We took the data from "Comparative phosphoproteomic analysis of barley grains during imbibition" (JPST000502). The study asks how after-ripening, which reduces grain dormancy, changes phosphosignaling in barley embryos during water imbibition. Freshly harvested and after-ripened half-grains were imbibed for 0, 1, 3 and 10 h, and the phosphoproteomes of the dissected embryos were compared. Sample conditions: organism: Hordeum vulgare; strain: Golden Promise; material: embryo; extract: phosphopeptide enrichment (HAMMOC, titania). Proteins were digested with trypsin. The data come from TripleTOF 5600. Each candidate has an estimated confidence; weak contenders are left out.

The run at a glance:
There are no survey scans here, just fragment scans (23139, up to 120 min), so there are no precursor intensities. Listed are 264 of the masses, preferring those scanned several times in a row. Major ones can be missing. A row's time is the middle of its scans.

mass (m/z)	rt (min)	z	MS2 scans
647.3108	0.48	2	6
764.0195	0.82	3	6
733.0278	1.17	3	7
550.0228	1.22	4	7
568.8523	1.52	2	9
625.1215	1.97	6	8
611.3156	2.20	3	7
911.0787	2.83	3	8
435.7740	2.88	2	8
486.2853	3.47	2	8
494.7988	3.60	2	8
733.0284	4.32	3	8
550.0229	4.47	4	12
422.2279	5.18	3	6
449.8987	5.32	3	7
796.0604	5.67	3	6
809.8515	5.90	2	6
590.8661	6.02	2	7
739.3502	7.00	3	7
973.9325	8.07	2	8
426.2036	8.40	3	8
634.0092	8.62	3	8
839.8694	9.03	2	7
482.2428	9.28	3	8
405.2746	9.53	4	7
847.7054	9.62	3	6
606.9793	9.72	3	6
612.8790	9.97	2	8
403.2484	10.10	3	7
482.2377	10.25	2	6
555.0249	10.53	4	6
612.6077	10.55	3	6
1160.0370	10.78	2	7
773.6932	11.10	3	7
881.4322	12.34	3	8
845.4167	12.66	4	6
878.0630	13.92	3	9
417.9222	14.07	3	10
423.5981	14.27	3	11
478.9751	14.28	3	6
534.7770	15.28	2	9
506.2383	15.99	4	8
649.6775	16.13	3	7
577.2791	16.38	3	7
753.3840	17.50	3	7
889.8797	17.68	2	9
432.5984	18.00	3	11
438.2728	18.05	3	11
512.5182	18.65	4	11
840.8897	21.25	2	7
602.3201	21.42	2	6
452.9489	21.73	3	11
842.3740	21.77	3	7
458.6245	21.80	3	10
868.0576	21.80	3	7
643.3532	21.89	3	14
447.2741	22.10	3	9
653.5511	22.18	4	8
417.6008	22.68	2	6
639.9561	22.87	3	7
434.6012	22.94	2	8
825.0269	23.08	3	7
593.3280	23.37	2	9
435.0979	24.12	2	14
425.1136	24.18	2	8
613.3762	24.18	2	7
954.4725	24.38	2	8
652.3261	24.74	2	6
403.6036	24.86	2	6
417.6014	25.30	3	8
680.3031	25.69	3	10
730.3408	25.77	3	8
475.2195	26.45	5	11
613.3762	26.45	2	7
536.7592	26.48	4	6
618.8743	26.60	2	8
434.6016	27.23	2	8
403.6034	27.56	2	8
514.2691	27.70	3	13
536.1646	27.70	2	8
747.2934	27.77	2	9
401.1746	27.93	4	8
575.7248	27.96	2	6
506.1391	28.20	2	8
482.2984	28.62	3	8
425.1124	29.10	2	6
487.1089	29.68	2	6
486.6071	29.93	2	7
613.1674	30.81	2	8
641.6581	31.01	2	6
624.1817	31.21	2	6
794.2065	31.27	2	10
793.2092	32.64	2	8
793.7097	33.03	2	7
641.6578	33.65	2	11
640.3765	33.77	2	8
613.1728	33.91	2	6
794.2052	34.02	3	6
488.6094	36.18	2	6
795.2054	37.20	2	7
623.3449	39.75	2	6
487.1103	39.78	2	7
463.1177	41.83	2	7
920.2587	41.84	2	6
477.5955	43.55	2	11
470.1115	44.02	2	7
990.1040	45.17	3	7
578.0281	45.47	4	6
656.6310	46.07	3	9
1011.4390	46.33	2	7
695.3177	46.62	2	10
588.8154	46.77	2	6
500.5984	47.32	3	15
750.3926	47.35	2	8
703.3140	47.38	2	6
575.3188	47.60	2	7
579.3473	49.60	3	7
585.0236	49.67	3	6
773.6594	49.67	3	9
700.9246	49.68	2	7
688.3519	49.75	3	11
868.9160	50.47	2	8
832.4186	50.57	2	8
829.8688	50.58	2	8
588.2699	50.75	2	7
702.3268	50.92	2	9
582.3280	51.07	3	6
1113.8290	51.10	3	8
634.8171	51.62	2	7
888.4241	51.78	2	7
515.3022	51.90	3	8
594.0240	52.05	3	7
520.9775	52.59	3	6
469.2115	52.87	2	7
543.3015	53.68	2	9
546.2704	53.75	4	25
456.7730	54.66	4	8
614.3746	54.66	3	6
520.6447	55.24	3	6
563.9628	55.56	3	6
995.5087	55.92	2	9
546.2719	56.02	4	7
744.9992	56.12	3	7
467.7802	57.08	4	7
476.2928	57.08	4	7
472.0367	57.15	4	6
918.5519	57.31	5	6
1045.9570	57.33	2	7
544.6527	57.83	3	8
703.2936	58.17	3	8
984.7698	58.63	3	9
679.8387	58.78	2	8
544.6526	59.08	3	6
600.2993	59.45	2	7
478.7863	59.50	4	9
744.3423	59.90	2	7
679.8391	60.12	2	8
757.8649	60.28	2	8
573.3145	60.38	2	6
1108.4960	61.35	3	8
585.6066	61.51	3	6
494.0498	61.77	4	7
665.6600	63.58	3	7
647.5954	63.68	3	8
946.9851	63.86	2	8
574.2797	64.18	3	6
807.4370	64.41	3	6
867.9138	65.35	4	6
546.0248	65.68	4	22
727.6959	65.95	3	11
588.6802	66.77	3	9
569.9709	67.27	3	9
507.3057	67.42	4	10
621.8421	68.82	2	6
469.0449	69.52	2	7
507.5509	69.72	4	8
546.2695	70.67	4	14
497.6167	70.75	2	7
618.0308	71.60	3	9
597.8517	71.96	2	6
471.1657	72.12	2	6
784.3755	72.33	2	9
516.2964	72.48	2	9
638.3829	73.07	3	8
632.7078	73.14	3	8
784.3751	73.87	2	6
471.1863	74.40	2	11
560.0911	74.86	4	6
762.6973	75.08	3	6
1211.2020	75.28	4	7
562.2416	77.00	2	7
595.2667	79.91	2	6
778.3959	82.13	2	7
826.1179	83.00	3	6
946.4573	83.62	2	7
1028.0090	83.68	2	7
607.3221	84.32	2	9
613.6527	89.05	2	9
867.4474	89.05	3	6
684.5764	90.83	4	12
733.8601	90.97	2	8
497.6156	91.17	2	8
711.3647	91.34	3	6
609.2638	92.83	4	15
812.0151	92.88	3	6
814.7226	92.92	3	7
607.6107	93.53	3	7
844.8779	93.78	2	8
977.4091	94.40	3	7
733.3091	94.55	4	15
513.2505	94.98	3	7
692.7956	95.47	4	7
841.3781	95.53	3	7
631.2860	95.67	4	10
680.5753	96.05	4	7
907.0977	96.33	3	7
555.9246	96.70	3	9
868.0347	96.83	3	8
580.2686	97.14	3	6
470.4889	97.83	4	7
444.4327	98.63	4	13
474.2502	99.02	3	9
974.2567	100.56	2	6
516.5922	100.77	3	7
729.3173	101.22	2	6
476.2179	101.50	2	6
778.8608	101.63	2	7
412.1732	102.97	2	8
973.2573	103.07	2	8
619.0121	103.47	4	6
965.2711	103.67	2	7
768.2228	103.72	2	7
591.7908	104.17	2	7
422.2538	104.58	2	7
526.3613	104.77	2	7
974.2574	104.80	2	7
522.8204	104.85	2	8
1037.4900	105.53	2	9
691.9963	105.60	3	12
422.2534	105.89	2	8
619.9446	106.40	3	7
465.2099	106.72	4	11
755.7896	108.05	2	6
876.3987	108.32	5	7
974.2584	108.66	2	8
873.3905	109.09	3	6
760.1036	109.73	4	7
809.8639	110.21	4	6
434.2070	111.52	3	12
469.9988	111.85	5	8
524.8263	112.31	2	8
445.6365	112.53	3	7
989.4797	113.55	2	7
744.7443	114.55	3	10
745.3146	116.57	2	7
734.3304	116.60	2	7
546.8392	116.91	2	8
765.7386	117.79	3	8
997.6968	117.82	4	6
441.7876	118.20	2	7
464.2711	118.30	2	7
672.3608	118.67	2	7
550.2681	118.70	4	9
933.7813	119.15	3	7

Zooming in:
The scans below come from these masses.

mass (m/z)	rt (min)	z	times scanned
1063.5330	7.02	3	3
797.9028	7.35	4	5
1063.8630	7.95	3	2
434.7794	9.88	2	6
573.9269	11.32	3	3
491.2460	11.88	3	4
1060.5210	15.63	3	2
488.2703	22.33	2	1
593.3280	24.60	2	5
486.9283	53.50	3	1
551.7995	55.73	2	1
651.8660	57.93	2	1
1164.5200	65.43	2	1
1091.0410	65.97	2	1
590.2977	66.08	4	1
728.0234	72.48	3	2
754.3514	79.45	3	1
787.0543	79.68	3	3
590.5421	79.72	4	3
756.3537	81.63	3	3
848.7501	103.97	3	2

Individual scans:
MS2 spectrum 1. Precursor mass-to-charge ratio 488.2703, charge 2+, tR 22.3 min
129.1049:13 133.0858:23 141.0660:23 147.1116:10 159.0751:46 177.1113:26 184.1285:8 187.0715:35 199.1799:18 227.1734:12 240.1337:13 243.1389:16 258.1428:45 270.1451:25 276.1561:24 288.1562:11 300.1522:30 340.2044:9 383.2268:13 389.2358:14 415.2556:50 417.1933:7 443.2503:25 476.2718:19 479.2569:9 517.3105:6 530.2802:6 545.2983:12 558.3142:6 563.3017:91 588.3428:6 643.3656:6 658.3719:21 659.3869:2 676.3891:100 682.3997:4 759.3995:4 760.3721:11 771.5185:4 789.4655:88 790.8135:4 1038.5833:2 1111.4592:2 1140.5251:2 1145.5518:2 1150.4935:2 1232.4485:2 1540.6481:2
Proposed peptides: {"GELLSSIEK": 0.99}
Fragment ions:
y1 147.1116
a2 159.0751
b2 187.0715
int LL-CO 199.1799
int LL 227.1734
y2-H2O 258.1428
int LSS-H2O 270.1451
y2 276.1561
int LSS 288.1562
b3 300.1522
y3 389.2358
int SSIE 417.1933
int ELLS 443.2503
y4 476.2718
p-H2O(2+) 479.2569
y5-H2O 545.2983
y5 563.3017
y6-H2O 658.3719
y6 676.3891
y7 789.4655

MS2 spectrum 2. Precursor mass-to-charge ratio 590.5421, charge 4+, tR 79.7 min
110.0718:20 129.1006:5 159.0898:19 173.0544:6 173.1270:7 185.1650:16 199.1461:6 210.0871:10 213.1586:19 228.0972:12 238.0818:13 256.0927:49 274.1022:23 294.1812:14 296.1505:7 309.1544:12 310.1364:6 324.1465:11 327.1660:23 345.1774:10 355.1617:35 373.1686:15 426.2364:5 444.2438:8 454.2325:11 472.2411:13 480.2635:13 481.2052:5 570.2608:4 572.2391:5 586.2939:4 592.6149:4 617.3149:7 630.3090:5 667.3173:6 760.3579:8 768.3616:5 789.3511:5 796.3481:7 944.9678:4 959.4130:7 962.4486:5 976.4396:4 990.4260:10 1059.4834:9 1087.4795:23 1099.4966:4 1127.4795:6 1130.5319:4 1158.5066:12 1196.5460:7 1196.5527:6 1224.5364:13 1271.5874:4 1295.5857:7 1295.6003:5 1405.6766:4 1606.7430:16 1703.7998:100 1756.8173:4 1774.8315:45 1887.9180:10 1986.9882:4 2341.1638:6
Proposed peptides: {"N[Deamidated]GTVVLAPSNPRDEYQHWFK": 0.98}
Fragment ions:
Imm-H 110.0718
Imm-W 159.0898
b2 173.0544
int VL-CO 185.1650
int VV 199.1461
int VL 213.1586
b3-H2O 256.0927
b3 274.1022
y2 294.1812
int HW-CO 296.1505
int HW 324.1465
a4 345.1774
b4-H2O 355.1617
b4 373.1686
a5 444.2438
b5-H2O 454.2325
b5 472.2411
y3 480.2635
p-NH3(4+) 586.2939
y4 617.3149
int PSNPRD 667.3173
y11(2+) 760.3579
int PRDEYQ 789.3511
y10 1405.6766
y12 1606.7430
y13 1703.7998
y14-H2O 1756.8173
y14 1774.8315
y15 1887.9180
y16 1986.9882

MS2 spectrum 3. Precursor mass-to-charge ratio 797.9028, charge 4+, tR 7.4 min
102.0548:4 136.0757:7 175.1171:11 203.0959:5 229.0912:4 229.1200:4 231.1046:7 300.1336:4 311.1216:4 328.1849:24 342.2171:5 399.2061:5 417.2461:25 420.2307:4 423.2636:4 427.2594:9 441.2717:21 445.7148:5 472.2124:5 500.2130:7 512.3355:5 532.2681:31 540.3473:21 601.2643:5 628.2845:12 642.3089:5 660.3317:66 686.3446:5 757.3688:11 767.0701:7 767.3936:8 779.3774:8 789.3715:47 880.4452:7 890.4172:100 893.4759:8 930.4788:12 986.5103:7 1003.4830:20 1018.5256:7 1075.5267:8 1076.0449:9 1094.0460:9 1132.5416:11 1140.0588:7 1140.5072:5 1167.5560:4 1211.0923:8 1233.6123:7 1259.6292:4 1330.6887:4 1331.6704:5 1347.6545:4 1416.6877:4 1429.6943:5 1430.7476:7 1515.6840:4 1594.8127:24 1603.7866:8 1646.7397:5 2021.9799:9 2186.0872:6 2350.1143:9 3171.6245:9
Proposed peptides: {"VDILVNNAAEQYVRPC[Carbamidomethyl]ITEITEQDLER": 0.99}
Fragment ions:
Imm-E 102.0548
Imm-Y 136.0757
y1 175.1171
int NN 229.0912
int DI 229.1200
b3 328.1849
y3 417.2461
b4-H2O 423.2636
b4 441.2717
y7(2+) 445.7148
y4 532.2681
b5 540.3473
int PC[Carbamidomethyl]ITE 601.2643
y5-H2O 642.3089
y5 660.3317
y6 789.3715
y14(2+) 880.4452
y7 890.4172
b9-NH3 893.4759
y17(2+) 1075.5267
y9 1132.5416
y18(2+) 1140.0588
y20(2+) 1211.0923
y10 1233.6123
b12 1330.6887
y13 1603.7866
y16 2021.9799
b19 2186.0872
y19 2350.1143

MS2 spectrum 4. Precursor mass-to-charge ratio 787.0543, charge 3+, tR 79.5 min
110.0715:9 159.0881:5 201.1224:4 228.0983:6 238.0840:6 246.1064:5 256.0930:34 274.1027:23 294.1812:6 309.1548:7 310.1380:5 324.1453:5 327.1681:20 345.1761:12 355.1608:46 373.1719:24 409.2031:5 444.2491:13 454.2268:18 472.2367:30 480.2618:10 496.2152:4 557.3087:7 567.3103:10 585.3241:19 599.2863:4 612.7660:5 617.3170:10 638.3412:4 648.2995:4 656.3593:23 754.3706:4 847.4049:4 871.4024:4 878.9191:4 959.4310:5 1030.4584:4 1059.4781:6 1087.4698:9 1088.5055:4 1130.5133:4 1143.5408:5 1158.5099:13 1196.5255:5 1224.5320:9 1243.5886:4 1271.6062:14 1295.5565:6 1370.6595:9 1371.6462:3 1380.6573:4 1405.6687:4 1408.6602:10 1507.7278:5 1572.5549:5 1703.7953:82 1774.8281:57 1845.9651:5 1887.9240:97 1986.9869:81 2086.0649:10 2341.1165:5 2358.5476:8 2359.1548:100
The same neutral mass as scan 2, at another charge and at about the same time. The peaks in common include that scan's y2, y3, y4, y10, y13, y14, y15 and y16.
Proposed peptides: {"N[Deamidated]GTVVLAPSNPRDEYQHWFK": 0.85, "another sequence or form": 0.15}
Fragment ions:
Imm-H 110.0715
int TV 201.1224
a3 246.1064
b3-H2O 256.0930
b3 274.1027
y2 294.1812
int HW 324.1453
a4 345.1761
b4-H2O 355.1608
b4 373.1719
b5-H2O 454.2268
b5 472.2367
y3 480.2618
b6-H2O 567.3103
b6 585.3241
y4 617.3170
b7-H2O 638.3412
b7 656.3593
y14-H2O(2+) 878.9191
y10 1405.6687
y13 1703.7953
y14 1774.8281
y15 1887.9240
y16 1986.9869
y17 2086.0649
p 2359.1548

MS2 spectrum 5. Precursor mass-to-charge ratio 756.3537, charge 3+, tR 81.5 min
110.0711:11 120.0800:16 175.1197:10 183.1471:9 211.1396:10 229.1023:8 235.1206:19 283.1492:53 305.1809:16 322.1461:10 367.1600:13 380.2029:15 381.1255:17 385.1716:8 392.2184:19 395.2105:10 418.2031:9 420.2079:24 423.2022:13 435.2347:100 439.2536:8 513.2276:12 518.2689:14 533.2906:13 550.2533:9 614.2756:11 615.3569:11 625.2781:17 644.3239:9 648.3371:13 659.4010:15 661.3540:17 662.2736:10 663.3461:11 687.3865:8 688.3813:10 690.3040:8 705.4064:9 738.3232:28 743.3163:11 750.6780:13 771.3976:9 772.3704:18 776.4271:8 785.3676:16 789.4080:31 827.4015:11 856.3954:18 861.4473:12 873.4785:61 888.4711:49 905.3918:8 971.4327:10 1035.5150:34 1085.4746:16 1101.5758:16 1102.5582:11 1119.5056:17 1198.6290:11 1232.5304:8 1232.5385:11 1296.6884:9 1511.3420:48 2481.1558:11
Proposed peptides: {"DPTAQTELDNFM[Oxidation]VQQLDGTK": 0.98}
Fragment ions:
Imm-F 120.0800
y3 305.1809
b4-H2O 367.1600
b4 385.1716
y7(2+) 395.2105
y4 420.2079
b5 513.2276
y9(2+) 518.2689
y5 533.2906
b6 614.2756
y6-NH3 644.3239
y6 661.3540
b7 743.3163
p-NH3(3+) 750.6780
y7-H2O 771.3976
y7-NH3 772.3704
y7 789.4080
y14(2+) 827.4015
b8 856.3954
y8 888.4711
b9 971.4327
y9 1035.5150
b10 1085.4746
b11 1232.5385

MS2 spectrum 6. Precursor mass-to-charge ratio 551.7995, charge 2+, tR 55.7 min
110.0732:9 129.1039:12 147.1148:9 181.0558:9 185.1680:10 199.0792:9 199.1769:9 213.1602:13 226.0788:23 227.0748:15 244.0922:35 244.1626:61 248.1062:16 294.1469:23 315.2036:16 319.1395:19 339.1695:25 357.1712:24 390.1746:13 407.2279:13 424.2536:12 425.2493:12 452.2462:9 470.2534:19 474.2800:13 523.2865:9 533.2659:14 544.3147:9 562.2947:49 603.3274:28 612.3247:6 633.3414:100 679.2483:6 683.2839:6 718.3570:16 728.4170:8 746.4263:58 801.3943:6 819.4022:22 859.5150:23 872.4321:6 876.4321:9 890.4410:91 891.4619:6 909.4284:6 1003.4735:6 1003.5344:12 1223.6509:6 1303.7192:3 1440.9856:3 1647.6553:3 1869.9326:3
Proposed peptides: {"ENLIAGW[Trp->Kynurenin]APK": 0.90}
Fragment ions:
y1-H2O 129.1039
y1 147.1148
b2-H2O 226.0788
b2 244.0922
y2 244.1626
y3 315.2036
int AGW[Trp->Kynurenin] 319.1395
b3-H2O 339.1695
b3 357.1712
int AGW[Trp->Kynurenin]A 390.1746
b4-H2O 452.2462
b4 470.2534
b5-H2O 523.2865
y5 562.2947
y6 633.3414
y7 746.4263
y8 859.5150

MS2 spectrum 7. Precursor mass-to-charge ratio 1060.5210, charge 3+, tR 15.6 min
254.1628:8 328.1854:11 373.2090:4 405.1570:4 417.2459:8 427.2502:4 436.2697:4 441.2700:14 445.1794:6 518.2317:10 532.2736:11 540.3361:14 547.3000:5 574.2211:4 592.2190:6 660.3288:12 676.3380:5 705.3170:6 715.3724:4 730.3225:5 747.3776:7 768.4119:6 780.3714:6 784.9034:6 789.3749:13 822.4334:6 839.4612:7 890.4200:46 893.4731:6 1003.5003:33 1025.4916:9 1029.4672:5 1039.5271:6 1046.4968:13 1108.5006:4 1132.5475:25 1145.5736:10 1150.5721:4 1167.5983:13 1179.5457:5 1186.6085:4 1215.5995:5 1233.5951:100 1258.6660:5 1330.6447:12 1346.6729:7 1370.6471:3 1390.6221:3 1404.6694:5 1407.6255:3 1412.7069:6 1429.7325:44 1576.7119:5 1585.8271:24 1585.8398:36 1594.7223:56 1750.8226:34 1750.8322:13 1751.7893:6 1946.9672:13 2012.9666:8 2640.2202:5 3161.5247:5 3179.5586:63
Compared with scan 3, this peptide measures about 9.04 Da lighter. Recurring here: that scan's b5, y3, y4, y5, y6, y7, y9 and y10. Shifted by that mass: scan 3's y13 to 1594.7223, y16 to 2012.9666.
Proposed peptides: {"VDILVNNAAEQYVRPC[Trioxidation]ITEITEQDLER": 0.90}
Fragment ions:
int RP 254.1628
b3 328.1854
int RPC[Trioxidation] 405.1570
y3 417.2459
b4 441.2700
y4 532.2736
b5 540.3361
int QYVR 547.3000
y5 660.3288
b7 768.4119
b14-NH3(2+) 784.9034
y6 789.3749
b8-NH3 822.4334
b8 839.4612
y7 890.4200
b9-NH3 893.4731
y8 1003.5003
b10 1039.5271
y9 1132.5475
b20(2+) 1145.5736
b11-NH3 1150.5721
b11 1167.5983
y10-H2O 1215.5995
y10 1233.5951
b12 1330.6447
y11 1346.6729
b13-NH3 1412.7069
b13 1429.7325
y13-H2O 1576.7119
b14 1585.8271
y13 1594.7223
y14 1750.8322
b17 1946.9672
y16 2012.9666
y22 2640.2202
p 3179.5586

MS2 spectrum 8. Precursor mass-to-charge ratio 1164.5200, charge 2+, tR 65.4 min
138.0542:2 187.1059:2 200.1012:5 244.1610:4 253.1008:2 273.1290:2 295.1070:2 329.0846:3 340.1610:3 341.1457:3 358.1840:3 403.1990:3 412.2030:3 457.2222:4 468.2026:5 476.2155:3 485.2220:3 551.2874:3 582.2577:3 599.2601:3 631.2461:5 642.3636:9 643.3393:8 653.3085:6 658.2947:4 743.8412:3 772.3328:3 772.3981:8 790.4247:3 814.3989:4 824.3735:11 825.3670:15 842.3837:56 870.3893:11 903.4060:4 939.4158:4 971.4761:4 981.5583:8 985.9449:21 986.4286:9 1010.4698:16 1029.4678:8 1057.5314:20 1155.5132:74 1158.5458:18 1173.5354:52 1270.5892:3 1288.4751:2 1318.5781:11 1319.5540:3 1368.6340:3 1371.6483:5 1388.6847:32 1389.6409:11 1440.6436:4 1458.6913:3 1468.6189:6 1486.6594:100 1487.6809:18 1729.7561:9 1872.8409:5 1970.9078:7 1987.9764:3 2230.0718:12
Proposed peptides: {"AQASPSGGWPAYPTSPAAYGS[Phospho]PK": 0.98}
Fragment ions:
b2 200.1012
y2 244.1610
b4-H2O 340.1610
b4-NH3 341.1457
int PAAY 403.1990
int GWPA 412.2030
b7-NH3 582.2577
y5 631.2461
y14(2+) 743.8412
y8-H3PO4 772.3981
b9-H2O 824.3735
b9-NH3 825.3670
b9 842.3837
y8 870.3893
b10 939.4158
y19(2+) 985.9449
b11 1010.4698
y20(2+) 1029.4678
y11-H3PO4 1057.5314
y11 1155.5132
b12 1173.5354
b13 1270.5892
y12 1318.5781
b14 1371.6483
y14-H3PO4 1388.6847
b15-H2O 1440.6436
b15 1458.6913
y14 1486.6594
y16 1729.7561
y19 1970.9078

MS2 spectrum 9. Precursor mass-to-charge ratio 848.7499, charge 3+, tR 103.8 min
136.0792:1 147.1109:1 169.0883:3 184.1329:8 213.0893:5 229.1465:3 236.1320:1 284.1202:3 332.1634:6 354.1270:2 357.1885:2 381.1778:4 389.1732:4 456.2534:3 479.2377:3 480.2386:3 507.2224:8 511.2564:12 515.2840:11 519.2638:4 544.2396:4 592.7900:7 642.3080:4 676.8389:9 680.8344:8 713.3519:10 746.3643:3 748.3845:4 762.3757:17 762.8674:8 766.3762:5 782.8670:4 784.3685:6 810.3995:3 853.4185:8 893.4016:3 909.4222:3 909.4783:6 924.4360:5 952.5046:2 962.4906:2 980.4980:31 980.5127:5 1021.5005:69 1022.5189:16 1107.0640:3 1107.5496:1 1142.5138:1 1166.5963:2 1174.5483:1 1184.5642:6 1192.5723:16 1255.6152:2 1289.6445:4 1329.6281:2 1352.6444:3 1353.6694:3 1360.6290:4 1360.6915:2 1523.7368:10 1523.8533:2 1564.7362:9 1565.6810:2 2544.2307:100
Proposed peptides: {"GHHGPVGAPVAPDPAYPASGGHPAAEK": 0.99}
Fragment ions:
y1 147.1109
int PD 213.0893
int PAY 332.1634
int APDP 381.1778
b4 389.1732
y11(2+) 511.2564
y5 515.2840
int PDPAY 544.2396
y12(2+) 592.7900
b7 642.3080
y14(2+) 676.8389
b15(2+) 680.8344
b8 713.3519
y8-H2O 748.3845
b16(2+) 762.3757
y8 766.3762
y16(2+) 782.8670
b9 810.3995
y9 853.4185
b20-H2O(2+) 909.4222
b10 909.4783
y10 924.4360
b11-H2O 962.4906
y21(2+) 980.4980
b11 980.5127
y11 1021.5005
y24(2+) 1107.0640
y25-H2O(2+) 1166.5963
y12 1184.5642
b13 1192.5723
y13 1255.6152
b14 1289.6445
y14 1352.6444
b15 1360.6915
b16 1523.7368
y16 1564.7362
p 2544.2307

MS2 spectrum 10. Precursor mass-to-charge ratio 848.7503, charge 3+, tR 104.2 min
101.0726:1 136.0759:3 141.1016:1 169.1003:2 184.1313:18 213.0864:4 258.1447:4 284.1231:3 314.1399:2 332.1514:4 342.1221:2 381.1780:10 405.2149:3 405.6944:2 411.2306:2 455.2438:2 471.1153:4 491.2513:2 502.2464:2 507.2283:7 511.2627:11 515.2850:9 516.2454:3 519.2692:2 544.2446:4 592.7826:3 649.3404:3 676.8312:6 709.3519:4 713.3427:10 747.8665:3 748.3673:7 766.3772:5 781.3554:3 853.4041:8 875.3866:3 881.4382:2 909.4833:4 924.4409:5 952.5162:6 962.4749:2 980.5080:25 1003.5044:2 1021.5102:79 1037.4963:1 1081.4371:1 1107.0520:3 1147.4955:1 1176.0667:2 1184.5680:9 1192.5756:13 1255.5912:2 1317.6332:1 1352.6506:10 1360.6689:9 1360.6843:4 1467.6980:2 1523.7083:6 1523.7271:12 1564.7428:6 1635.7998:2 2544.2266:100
The same precursor as scan 9 and at about the same time. Recurring here: scan 9's y11(2+), y12, y12(2+), y13, y14, y14(2+), y16 and y24(2+).
Proposed peptides: {"GHHGPVGAPVAPDPAYPASGGHPAAEK": 0.99}
Fragment ions:
Imm-Y 136.0759
int PD 213.0864
y5(2+) 258.1447
int APD 284.1231
b3-H2O 314.1399
b3 332.1514
int APDP 381.1780
b10(2+) 455.2438
y11-H2O(2+) 502.2464
int PASGGH 507.2283
y11(2+) 511.2627
y5 515.2850
y12(2+) 592.7826
y14(2+) 676.8312
y7 709.3519
b8 713.3427
y8-H2O 748.3673
y8 766.3772
y9 853.4041
b10 909.4833
y10 924.4409
a11 952.5162
b11 980.5080
y11-H2O 1003.5044
y11 1021.5102
y24(2+) 1107.0520
y12 1184.5680
b13 1192.5756
y13 1255.5912
y14 1352.6506
b15 1360.6689
y15 1467.6980
b16 1523.7271
y16 1564.7428
y17 1635.7998
p 2544.2266

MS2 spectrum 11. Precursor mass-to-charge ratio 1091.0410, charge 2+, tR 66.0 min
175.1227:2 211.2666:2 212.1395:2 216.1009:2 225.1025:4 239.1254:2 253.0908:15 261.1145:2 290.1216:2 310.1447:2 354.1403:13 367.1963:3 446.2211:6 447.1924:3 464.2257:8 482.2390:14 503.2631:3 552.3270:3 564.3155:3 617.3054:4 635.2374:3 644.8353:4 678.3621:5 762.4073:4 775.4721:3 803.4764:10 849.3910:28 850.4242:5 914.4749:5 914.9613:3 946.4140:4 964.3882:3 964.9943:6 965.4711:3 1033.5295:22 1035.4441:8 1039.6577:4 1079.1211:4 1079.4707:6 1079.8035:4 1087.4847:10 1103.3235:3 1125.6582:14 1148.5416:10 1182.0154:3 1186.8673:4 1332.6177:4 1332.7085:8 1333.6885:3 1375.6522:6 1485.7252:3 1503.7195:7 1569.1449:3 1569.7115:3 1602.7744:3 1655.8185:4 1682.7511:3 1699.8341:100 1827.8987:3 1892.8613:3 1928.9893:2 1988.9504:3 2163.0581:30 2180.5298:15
Proposed peptides: {"DHTKPVQQVLADMTNGGVDR": 0.99}
Fragment ions:
a2 225.1025
b2 253.0908
b3 354.1403
b4-H2O 464.2257
b4 482.2390
y5 503.2631
y6 617.3054
b6 678.3621
y8 849.3910
y16(2+) 850.4242
y17(2+) 914.4749
y9-H2O 946.4140
y18(2+) 964.9943
b9 1033.5295
y10 1035.4441
y11 1148.5416
b12 1332.7085
y13 1375.6522
y14-H2O 1485.7252
y14 1503.7195
y15 1602.7744
y16 1699.8341
y18 1928.9893
b19-H2O 1988.9504

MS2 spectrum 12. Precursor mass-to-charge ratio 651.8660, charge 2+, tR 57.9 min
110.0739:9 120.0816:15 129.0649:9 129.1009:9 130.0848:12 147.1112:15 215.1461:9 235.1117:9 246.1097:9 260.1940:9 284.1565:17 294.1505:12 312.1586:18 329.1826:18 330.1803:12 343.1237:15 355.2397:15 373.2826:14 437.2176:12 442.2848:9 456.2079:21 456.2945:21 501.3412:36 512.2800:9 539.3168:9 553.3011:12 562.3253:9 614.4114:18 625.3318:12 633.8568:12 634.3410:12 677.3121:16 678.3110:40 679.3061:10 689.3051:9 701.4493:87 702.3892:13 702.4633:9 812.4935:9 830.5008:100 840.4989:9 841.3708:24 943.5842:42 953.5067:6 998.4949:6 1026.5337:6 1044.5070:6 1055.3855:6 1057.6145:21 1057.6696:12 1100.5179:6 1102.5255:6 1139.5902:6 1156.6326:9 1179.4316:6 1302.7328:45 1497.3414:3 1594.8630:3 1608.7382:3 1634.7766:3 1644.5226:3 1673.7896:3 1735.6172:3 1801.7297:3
Proposed peptides: {"GSTNLESIQILK": 0.99}
Fragment ions:
y1-H2O 129.1009
y1-NH3 130.0848
y1 147.1112
b3 246.1097
y2 260.1940
int TNL 329.1826
b4-NH3 343.1237
y3 373.2826
b5-NH3 456.2079
y4 501.3412
y5 614.4114
b7 689.3051
y6 701.4493
y7-H2O 812.4935
y7 830.5008
y8 943.5842
y9 1057.6145
b11-NH3 1139.5902
b11 1156.6326

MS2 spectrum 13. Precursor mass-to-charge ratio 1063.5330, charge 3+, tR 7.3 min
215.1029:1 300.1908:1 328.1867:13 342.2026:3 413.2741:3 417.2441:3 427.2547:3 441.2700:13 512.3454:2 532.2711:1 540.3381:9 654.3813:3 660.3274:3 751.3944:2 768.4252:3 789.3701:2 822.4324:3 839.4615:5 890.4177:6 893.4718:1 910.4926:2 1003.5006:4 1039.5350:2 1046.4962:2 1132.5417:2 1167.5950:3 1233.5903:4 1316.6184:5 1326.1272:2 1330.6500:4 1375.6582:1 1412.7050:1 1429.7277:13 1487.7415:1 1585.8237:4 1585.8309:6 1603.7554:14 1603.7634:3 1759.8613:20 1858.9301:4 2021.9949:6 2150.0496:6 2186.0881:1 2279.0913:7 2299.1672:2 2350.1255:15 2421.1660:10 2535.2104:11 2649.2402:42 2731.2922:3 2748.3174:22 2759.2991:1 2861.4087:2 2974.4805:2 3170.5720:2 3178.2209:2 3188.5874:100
Same neutral mass as scan 3, in a different charge state and at about the same time. Shared peaks include scan 3's y5, y6, y7, y9, y10, y13, y16 and y19.
Proposed peptides: {"VDILVNNAAEQYVRPC[Carbamidomethyl]ITEITEQDLER": 0.99}
Fragment ions:
b2 215.1029
a3 300.1908
b3 328.1867
int DIL 342.2026
a4 413.2741
y3 417.2441
b4 441.2700
a5 512.3454
y4 532.2711
b5 540.3381
b6 654.3813
y5 660.3274
b7-NH3 751.3944
b7 768.4252
y6 789.3701
b8-NH3 822.4324
b8 839.4615
y7 890.4177
b9-NH3 893.4718
b9 910.4926
y8 1003.5006
b10 1039.5350
y9 1132.5417
b11 1167.5950
y10 1233.5903
y22-NH3(2+) 1316.6184
b12 1330.6500
b13-NH3 1412.7050
b13 1429.7277
y25(2+) 1487.7415
b14 1585.8309
y13 1603.7634
y14 1759.8613
y15 1858.9301
y16 2021.9949
y17 2150.0496
b19 2186.0881
y18 2279.0913
b20 2299.1672
y19 2350.1255
y20 2421.1660
y21 2535.2104
y22 2649.2402
y23-NH3 2731.2922
y23 2748.3174
y24 2861.4087
y25 2974.4805
p 3188.5874

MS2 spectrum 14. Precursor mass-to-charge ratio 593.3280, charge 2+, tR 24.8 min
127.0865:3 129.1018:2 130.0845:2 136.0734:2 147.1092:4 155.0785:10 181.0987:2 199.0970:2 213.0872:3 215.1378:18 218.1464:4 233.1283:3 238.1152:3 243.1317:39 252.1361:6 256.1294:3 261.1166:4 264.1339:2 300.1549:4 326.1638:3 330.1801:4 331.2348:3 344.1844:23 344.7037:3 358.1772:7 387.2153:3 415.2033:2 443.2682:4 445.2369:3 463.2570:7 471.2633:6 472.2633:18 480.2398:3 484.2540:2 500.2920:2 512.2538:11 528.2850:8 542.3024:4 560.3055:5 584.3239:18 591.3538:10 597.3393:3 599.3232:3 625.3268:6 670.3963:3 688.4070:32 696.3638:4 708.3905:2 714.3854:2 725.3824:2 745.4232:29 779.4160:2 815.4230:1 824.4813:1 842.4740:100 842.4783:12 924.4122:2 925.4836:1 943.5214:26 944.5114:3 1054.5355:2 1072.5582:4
Proposed peptides: {"IETPGPPYLAK": 0.99}
Fragment ions:
y1-H2O 129.1018
y1-NH3 130.0845
Imm-Y 136.0734
a2 215.1378
y2 218.1464
b2 243.1317
int PGP 252.1361
int TPG 256.1294
y3 331.2348
b3 344.1844
y6(2+) 344.7037
int PPY 358.1772
y9-H2O(2+) 463.2570
y9(2+) 472.2633
b5-H2O 480.2398
p-H2O(2+) 584.3239
y5 591.3538
y6 688.4070
y7 745.4232
y8 842.4783
y9 943.5214
y10 1072.5582

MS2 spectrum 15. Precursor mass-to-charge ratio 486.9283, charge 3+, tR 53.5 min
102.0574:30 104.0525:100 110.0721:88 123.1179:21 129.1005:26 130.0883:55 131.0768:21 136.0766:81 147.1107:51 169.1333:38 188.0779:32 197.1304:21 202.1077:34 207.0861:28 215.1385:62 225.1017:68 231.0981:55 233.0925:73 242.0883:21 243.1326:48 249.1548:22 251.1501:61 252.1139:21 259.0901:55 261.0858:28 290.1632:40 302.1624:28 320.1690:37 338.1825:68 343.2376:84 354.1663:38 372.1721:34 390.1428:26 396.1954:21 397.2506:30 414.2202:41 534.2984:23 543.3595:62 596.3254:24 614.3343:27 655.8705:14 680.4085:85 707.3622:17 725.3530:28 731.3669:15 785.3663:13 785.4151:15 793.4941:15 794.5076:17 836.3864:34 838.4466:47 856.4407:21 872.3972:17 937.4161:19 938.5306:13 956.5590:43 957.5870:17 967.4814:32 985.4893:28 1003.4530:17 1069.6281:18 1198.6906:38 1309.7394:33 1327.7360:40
Proposed peptides: {"MEEIYLHSLPVK": 0.99}
Fragment ions:
Imm-M 104.0525
Imm-H 110.0721
y1-NH3 130.0883
Imm-Y 136.0766
y1 147.1107
int PV-CO 169.1333
int PV 197.1304
int EI-CO 215.1385
a2 233.0925
int EI 243.1326
int LH 251.1501
b2 261.0858
int LHS 338.1825
y3 343.2376
y7(2+) 397.2506
y5 543.3595
y6 680.4085
y7 793.4941
y8-H2O 938.5306
y8 956.5590
b8 1003.4530
y9 1069.6281
y10 1198.6906
y11-H2O 1309.7394
y11 1327.7360

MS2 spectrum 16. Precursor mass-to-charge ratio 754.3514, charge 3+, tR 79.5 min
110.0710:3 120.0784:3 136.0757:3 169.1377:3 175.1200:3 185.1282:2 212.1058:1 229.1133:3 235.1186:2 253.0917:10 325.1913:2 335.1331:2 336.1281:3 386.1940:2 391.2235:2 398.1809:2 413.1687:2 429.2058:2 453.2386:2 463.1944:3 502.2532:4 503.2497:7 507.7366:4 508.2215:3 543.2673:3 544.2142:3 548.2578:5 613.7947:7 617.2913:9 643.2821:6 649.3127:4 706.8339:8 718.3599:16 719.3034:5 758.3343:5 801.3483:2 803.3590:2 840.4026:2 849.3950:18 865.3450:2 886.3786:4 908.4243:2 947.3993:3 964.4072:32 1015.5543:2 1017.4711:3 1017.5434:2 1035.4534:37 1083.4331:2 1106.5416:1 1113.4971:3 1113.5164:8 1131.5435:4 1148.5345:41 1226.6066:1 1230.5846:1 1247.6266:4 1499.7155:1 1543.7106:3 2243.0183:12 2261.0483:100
Relative to scan 11, the neutral mass is about 79.96 Da heavier. Shared peaks include scan 11's b2, y6, y8, y10 and y11. Moved by the same mass: scan 11's b6 to 758.3343, b9 to 1113.5164.
Proposed peptides: {"DHT[Phospho]KPVQQVLADMTNGGVDR": 0.99}
Fragment ions:
Imm-H 110.0710
y1 175.1200
int LA 185.1282
b2 253.0917
b3-H3PO4 336.1281
y4-NH3 429.2058
y5 503.2497
b9-H2O(2+) 548.2578
b10(2+) 613.7947
y6 617.2913
b11(2+) 649.3127
b12(2+) 706.8339
y7 718.3599
b6 758.3343
y8 849.3950
b7 886.3786
b16(2+) 908.4243
y9-NH3 947.3993
y9 964.4072
y10 1035.4534
b9 1113.5164
y11 1148.5345
b10 1226.6066
y12-NH3 1230.5846
y12 1247.6266
b13 1543.7106
p 2261.0483

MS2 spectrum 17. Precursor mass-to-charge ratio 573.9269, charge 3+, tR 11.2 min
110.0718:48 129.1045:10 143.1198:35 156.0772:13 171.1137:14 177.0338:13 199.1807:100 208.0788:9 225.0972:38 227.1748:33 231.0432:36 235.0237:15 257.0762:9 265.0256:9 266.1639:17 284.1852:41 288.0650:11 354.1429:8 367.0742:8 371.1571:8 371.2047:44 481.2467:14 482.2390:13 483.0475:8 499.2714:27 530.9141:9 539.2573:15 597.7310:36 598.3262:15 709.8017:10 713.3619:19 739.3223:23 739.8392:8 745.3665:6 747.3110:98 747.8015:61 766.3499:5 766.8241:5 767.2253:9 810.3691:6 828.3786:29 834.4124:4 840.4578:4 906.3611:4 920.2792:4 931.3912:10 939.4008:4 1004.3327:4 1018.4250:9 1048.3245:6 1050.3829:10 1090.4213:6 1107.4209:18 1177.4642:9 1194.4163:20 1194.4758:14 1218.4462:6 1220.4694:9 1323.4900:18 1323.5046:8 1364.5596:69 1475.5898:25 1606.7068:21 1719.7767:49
Proposed peptides: {"LLGISC[Glutathione]DDVQSHK": 0.65, "LLGLSC[Glutathione]DDVQSHK": 0.15, "another sequence or form": 0.20}
The I/L forms fit the peaks equally well.
Fragment ions, assuming the first:
Imm-H 110.0718
int LG-CO 143.1198
int LG 171.1137
a2 199.1807
int SH 225.0972
b2 227.1748
y2-H2O 266.1639
y3 371.2047
y4-H2O 481.2467
y4-NH3 482.2390
y4 499.2714
y5 598.3262
y6 713.3619
y11(2+) 747.3110
y7-H2O 810.3691
y7 828.3786
y8-H2O 1218.4462
y9 1323.4900
y11-H2O 1475.5898
y12 1606.7068
p 1719.7767

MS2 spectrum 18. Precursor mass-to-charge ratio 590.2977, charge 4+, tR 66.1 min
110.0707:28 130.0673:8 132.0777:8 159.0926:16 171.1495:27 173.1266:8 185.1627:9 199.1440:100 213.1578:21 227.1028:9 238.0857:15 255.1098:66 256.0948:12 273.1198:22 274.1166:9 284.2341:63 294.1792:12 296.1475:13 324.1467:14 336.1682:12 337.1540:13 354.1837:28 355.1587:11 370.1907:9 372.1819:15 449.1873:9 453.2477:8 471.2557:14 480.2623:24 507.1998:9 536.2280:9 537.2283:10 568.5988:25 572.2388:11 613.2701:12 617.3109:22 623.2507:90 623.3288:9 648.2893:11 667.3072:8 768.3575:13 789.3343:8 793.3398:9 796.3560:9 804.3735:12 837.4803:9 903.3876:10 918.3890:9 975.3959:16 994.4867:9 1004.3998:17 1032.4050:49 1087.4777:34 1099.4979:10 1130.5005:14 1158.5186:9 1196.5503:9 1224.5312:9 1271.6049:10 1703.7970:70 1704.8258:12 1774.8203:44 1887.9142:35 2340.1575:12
Relative to scan 2, the neutral mass is about 0.98 Da lighter. Recurring here: that scan's y2, y3, y4, y13, y14 and y15. Moved by the same mass: scan 2's b3 to 273.1198, b4 to 372.1819, b5 to 471.2557.
Proposed peptides: {"NGTVVLAPSNPRDEYQHWFK": 0.90}
Fragment ions:
Imm-H 110.0707
Imm-W 159.0926
b3-H2O 255.1098
b3-NH3 256.0948
b3 273.1198
y2 294.1792
b4-H2O 354.1837
b4-NH3 355.1587
b4 372.1819
b5-H2O 453.2477
b5 471.2557
y3 480.2623
y13(3+) 568.5988
y4 617.3109
y13 1703.7970
y14 1774.8203
y15 1887.9142

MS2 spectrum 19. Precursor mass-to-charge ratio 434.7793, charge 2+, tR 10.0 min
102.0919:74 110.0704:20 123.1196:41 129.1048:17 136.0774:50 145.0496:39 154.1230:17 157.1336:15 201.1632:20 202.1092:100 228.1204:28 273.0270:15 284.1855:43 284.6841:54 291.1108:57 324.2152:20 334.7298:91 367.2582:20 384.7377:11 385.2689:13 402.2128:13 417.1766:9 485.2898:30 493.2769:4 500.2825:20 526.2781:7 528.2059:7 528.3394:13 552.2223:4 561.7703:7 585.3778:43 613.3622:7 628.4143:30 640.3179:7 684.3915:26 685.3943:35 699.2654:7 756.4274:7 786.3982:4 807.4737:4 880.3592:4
Proposed peptides: none found

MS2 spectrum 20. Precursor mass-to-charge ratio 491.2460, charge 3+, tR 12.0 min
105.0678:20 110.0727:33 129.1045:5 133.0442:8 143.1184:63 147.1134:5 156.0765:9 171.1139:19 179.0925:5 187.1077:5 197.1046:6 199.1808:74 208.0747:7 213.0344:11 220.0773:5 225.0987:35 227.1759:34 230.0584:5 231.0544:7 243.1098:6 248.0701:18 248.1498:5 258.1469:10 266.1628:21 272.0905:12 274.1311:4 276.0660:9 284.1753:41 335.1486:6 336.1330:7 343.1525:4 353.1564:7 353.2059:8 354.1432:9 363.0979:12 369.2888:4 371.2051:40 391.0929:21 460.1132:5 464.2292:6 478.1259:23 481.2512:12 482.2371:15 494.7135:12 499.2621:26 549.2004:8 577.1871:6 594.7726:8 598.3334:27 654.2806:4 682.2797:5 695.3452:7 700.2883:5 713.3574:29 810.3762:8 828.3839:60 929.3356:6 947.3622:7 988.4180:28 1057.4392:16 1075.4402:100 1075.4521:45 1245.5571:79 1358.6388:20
Proposed peptides: {"LLGISC[Carbamidomethyl]DDVQSHK": 0.99}
Fragment ions:
Imm-H 110.0727
Imm-C(cam) 133.0442
int LG-CO 143.1184
y1 147.1134
int LG 171.1139
int SH-CO 197.1046
a2 199.1808
int SC[Carbamidomethyl]-CO 220.0773
int SH 225.0987
b2 227.1759
int SC[Carbamidomethyl]-H2O 230.0584
int SC[Carbamidomethyl] 248.0701
int GIS 258.1469
y2-H2O 266.1628
int C[Carbamidomethyl]D 276.0660
y2 284.1753
int QSH-H2O 335.1486
int QSH 353.1564
int SC[Carbamidomethyl]D 363.0979
y3 371.2051
int C[Carbamidomethyl]DD 391.0929
int SC[Carbamidomethyl]DD 478.1259
y4-H2O 481.2512
y4-NH3 482.2371
y8(2+) 494.7135
y4 499.2621
y10(2+) 594.7726
y5 598.3334
y6-H2O 695.3452
y6 713.3574
y7-H2O 810.3762
y7 828.3839
y8 988.4180
y9-H2O 1057.4392
y9 1075.4521
y11 1245.5571
y12 1358.6388

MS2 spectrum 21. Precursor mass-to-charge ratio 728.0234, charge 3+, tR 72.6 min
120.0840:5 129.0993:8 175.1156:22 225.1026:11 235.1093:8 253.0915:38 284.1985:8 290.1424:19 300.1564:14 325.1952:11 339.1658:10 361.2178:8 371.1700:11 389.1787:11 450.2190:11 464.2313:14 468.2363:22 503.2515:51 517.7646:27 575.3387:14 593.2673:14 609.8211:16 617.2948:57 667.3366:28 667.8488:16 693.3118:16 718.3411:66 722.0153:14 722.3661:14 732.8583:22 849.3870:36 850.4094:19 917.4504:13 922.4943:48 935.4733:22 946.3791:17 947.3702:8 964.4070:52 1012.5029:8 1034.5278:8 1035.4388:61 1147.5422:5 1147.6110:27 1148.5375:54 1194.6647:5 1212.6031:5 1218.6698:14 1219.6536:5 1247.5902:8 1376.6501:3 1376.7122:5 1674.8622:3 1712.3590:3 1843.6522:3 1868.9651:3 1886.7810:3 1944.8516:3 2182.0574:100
Relative to scan 11, the neutral mass is about 0.98 Da heavier. Recurring here: that scan's b2, y5, y6, y8, y10 and y11. Shifted by that mass: that scan's b9 to 1034.5278, y13 to 1376.6501.
Proposed peptides: {"DHTKPVQQ[Deamidated]VLADMTNGGVDR": 0.60, "DHTKPVQ[Deamidated]QVLADMTNGGVDR": 0.35}
Localization is not certain.
Fragment ions, assuming the first:
y1 175.1156
a2 225.1026
b2 253.0915
y2 290.1424
b4-H2O 464.2313
b8(2+) 468.2363
y5 503.2515
b9(2+) 517.7646
b11(2+) 609.8211
y6 617.2948
b12(2+) 667.3366
y7 718.3411
p-H2O(3+) 722.0153
b13(2+) 732.8583
y8 849.3870
b8-H2O 917.4504
b8 935.4733
y9-NH3 947.3702
y9 964.4070
b9 1034.5278
y10 1035.4388
b10 1147.6110
y11 1148.5375
b11 1218.6698
y12 1247.5902
y13 1376.6501

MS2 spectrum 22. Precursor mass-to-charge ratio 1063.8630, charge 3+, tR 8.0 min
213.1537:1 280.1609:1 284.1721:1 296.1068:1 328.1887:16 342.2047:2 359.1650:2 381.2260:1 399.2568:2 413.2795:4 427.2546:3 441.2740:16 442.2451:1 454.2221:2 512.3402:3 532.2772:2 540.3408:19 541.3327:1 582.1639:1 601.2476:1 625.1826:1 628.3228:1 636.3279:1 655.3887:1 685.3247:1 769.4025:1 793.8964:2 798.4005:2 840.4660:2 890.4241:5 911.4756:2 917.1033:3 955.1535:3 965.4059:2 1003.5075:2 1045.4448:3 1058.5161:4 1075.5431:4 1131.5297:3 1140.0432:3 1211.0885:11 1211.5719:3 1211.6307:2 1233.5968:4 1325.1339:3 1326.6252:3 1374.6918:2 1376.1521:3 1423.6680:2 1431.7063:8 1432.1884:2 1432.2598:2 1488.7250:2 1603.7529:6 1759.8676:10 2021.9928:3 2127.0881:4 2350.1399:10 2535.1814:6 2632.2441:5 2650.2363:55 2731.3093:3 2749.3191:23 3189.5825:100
Proposed peptides: {"VDILVNN[Deamidated]AAEQYVRPC[Carbamidomethyl]ITEITEQDLER": 0.45, "VDILVN[Deamidated]NAAEQYVRPC[Carbamidomethyl]ITEITEQDLER": 0.35, "another sequence or form": 0.20}
Localization is not certain.
Fragment ions, assuming the first:
b3 328.1887
int DIL 342.2047
a4 413.2795
b4 441.2740
y4 532.2772
b5 540.3408
b7 769.4025
b14(2+) 793.8964
y7 890.4241
b9 911.4756
y8 1003.5075
y17(2+) 1075.5431
y18-NH3(2+) 1131.5297
y18(2+) 1140.0432
y20(2+) 1211.0885
y10 1233.5968
y24(2+) 1431.7063
y12-H2O 1488.7250
y13 1603.7529
y14 1759.8676
y16 2021.9928
y19 2350.1399
y22-H2O 2632.2441
y22 2650.2363
y23-H2O 2731.3093
y23 2749.3191
p 3189.5825

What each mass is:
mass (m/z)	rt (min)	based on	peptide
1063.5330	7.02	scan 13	VDILVNNAAEQYVRPC[Carbamidomethyl]ITEITEQDLER
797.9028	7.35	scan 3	VDILVNNAAEQYVRPC[Carbamidomethyl]ITEITEQDLER
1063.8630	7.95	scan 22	VDILVNN[Deamidated]AAEQYVRPC[Carbamidomethyl]ITEITEQDLER (only a guess)
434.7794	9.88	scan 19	no label
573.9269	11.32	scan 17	LLGISC[Glutathione]DDVQSHK (uncertain)
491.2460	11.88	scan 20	LLGISC[Carbamidomethyl]DDVQSHK
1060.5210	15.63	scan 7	VDILVNNAAEQYVRPC[Trioxidation]ITEITEQDLER
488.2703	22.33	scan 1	GELLSSIEK
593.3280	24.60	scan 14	IETPGPPYLAK
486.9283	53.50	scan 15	MEEIYLHSLPVK
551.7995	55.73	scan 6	ENLIAGW[Trp->Kynurenin]APK
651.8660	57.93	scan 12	GSTNLESIQILK
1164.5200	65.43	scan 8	AQASPSGGWPAYPTSPAAYGS[Phospho]PK
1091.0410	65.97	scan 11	DHTKPVQQVLADMTNGGVDR
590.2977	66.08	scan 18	NGTVVLAPSNPRDEYQHWFK
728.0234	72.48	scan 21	DHTKPVQQ[Deamidated]VLADMTNGGVDR (site uncertain)
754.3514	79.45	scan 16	DHT[Phospho]KPVQQVLADMTNGGVDR
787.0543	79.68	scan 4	N[Deamidated]GTVVLAPSNPRDEYQHWFK
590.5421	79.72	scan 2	N[Deamidated]GTVVLAPSNPRDEYQHWFK
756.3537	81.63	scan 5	DPTAQTELDNFM[Oxidation]VQQLDGTK
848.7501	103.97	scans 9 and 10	GHHGPVGAPVAPDPAYPASGGHPAAEK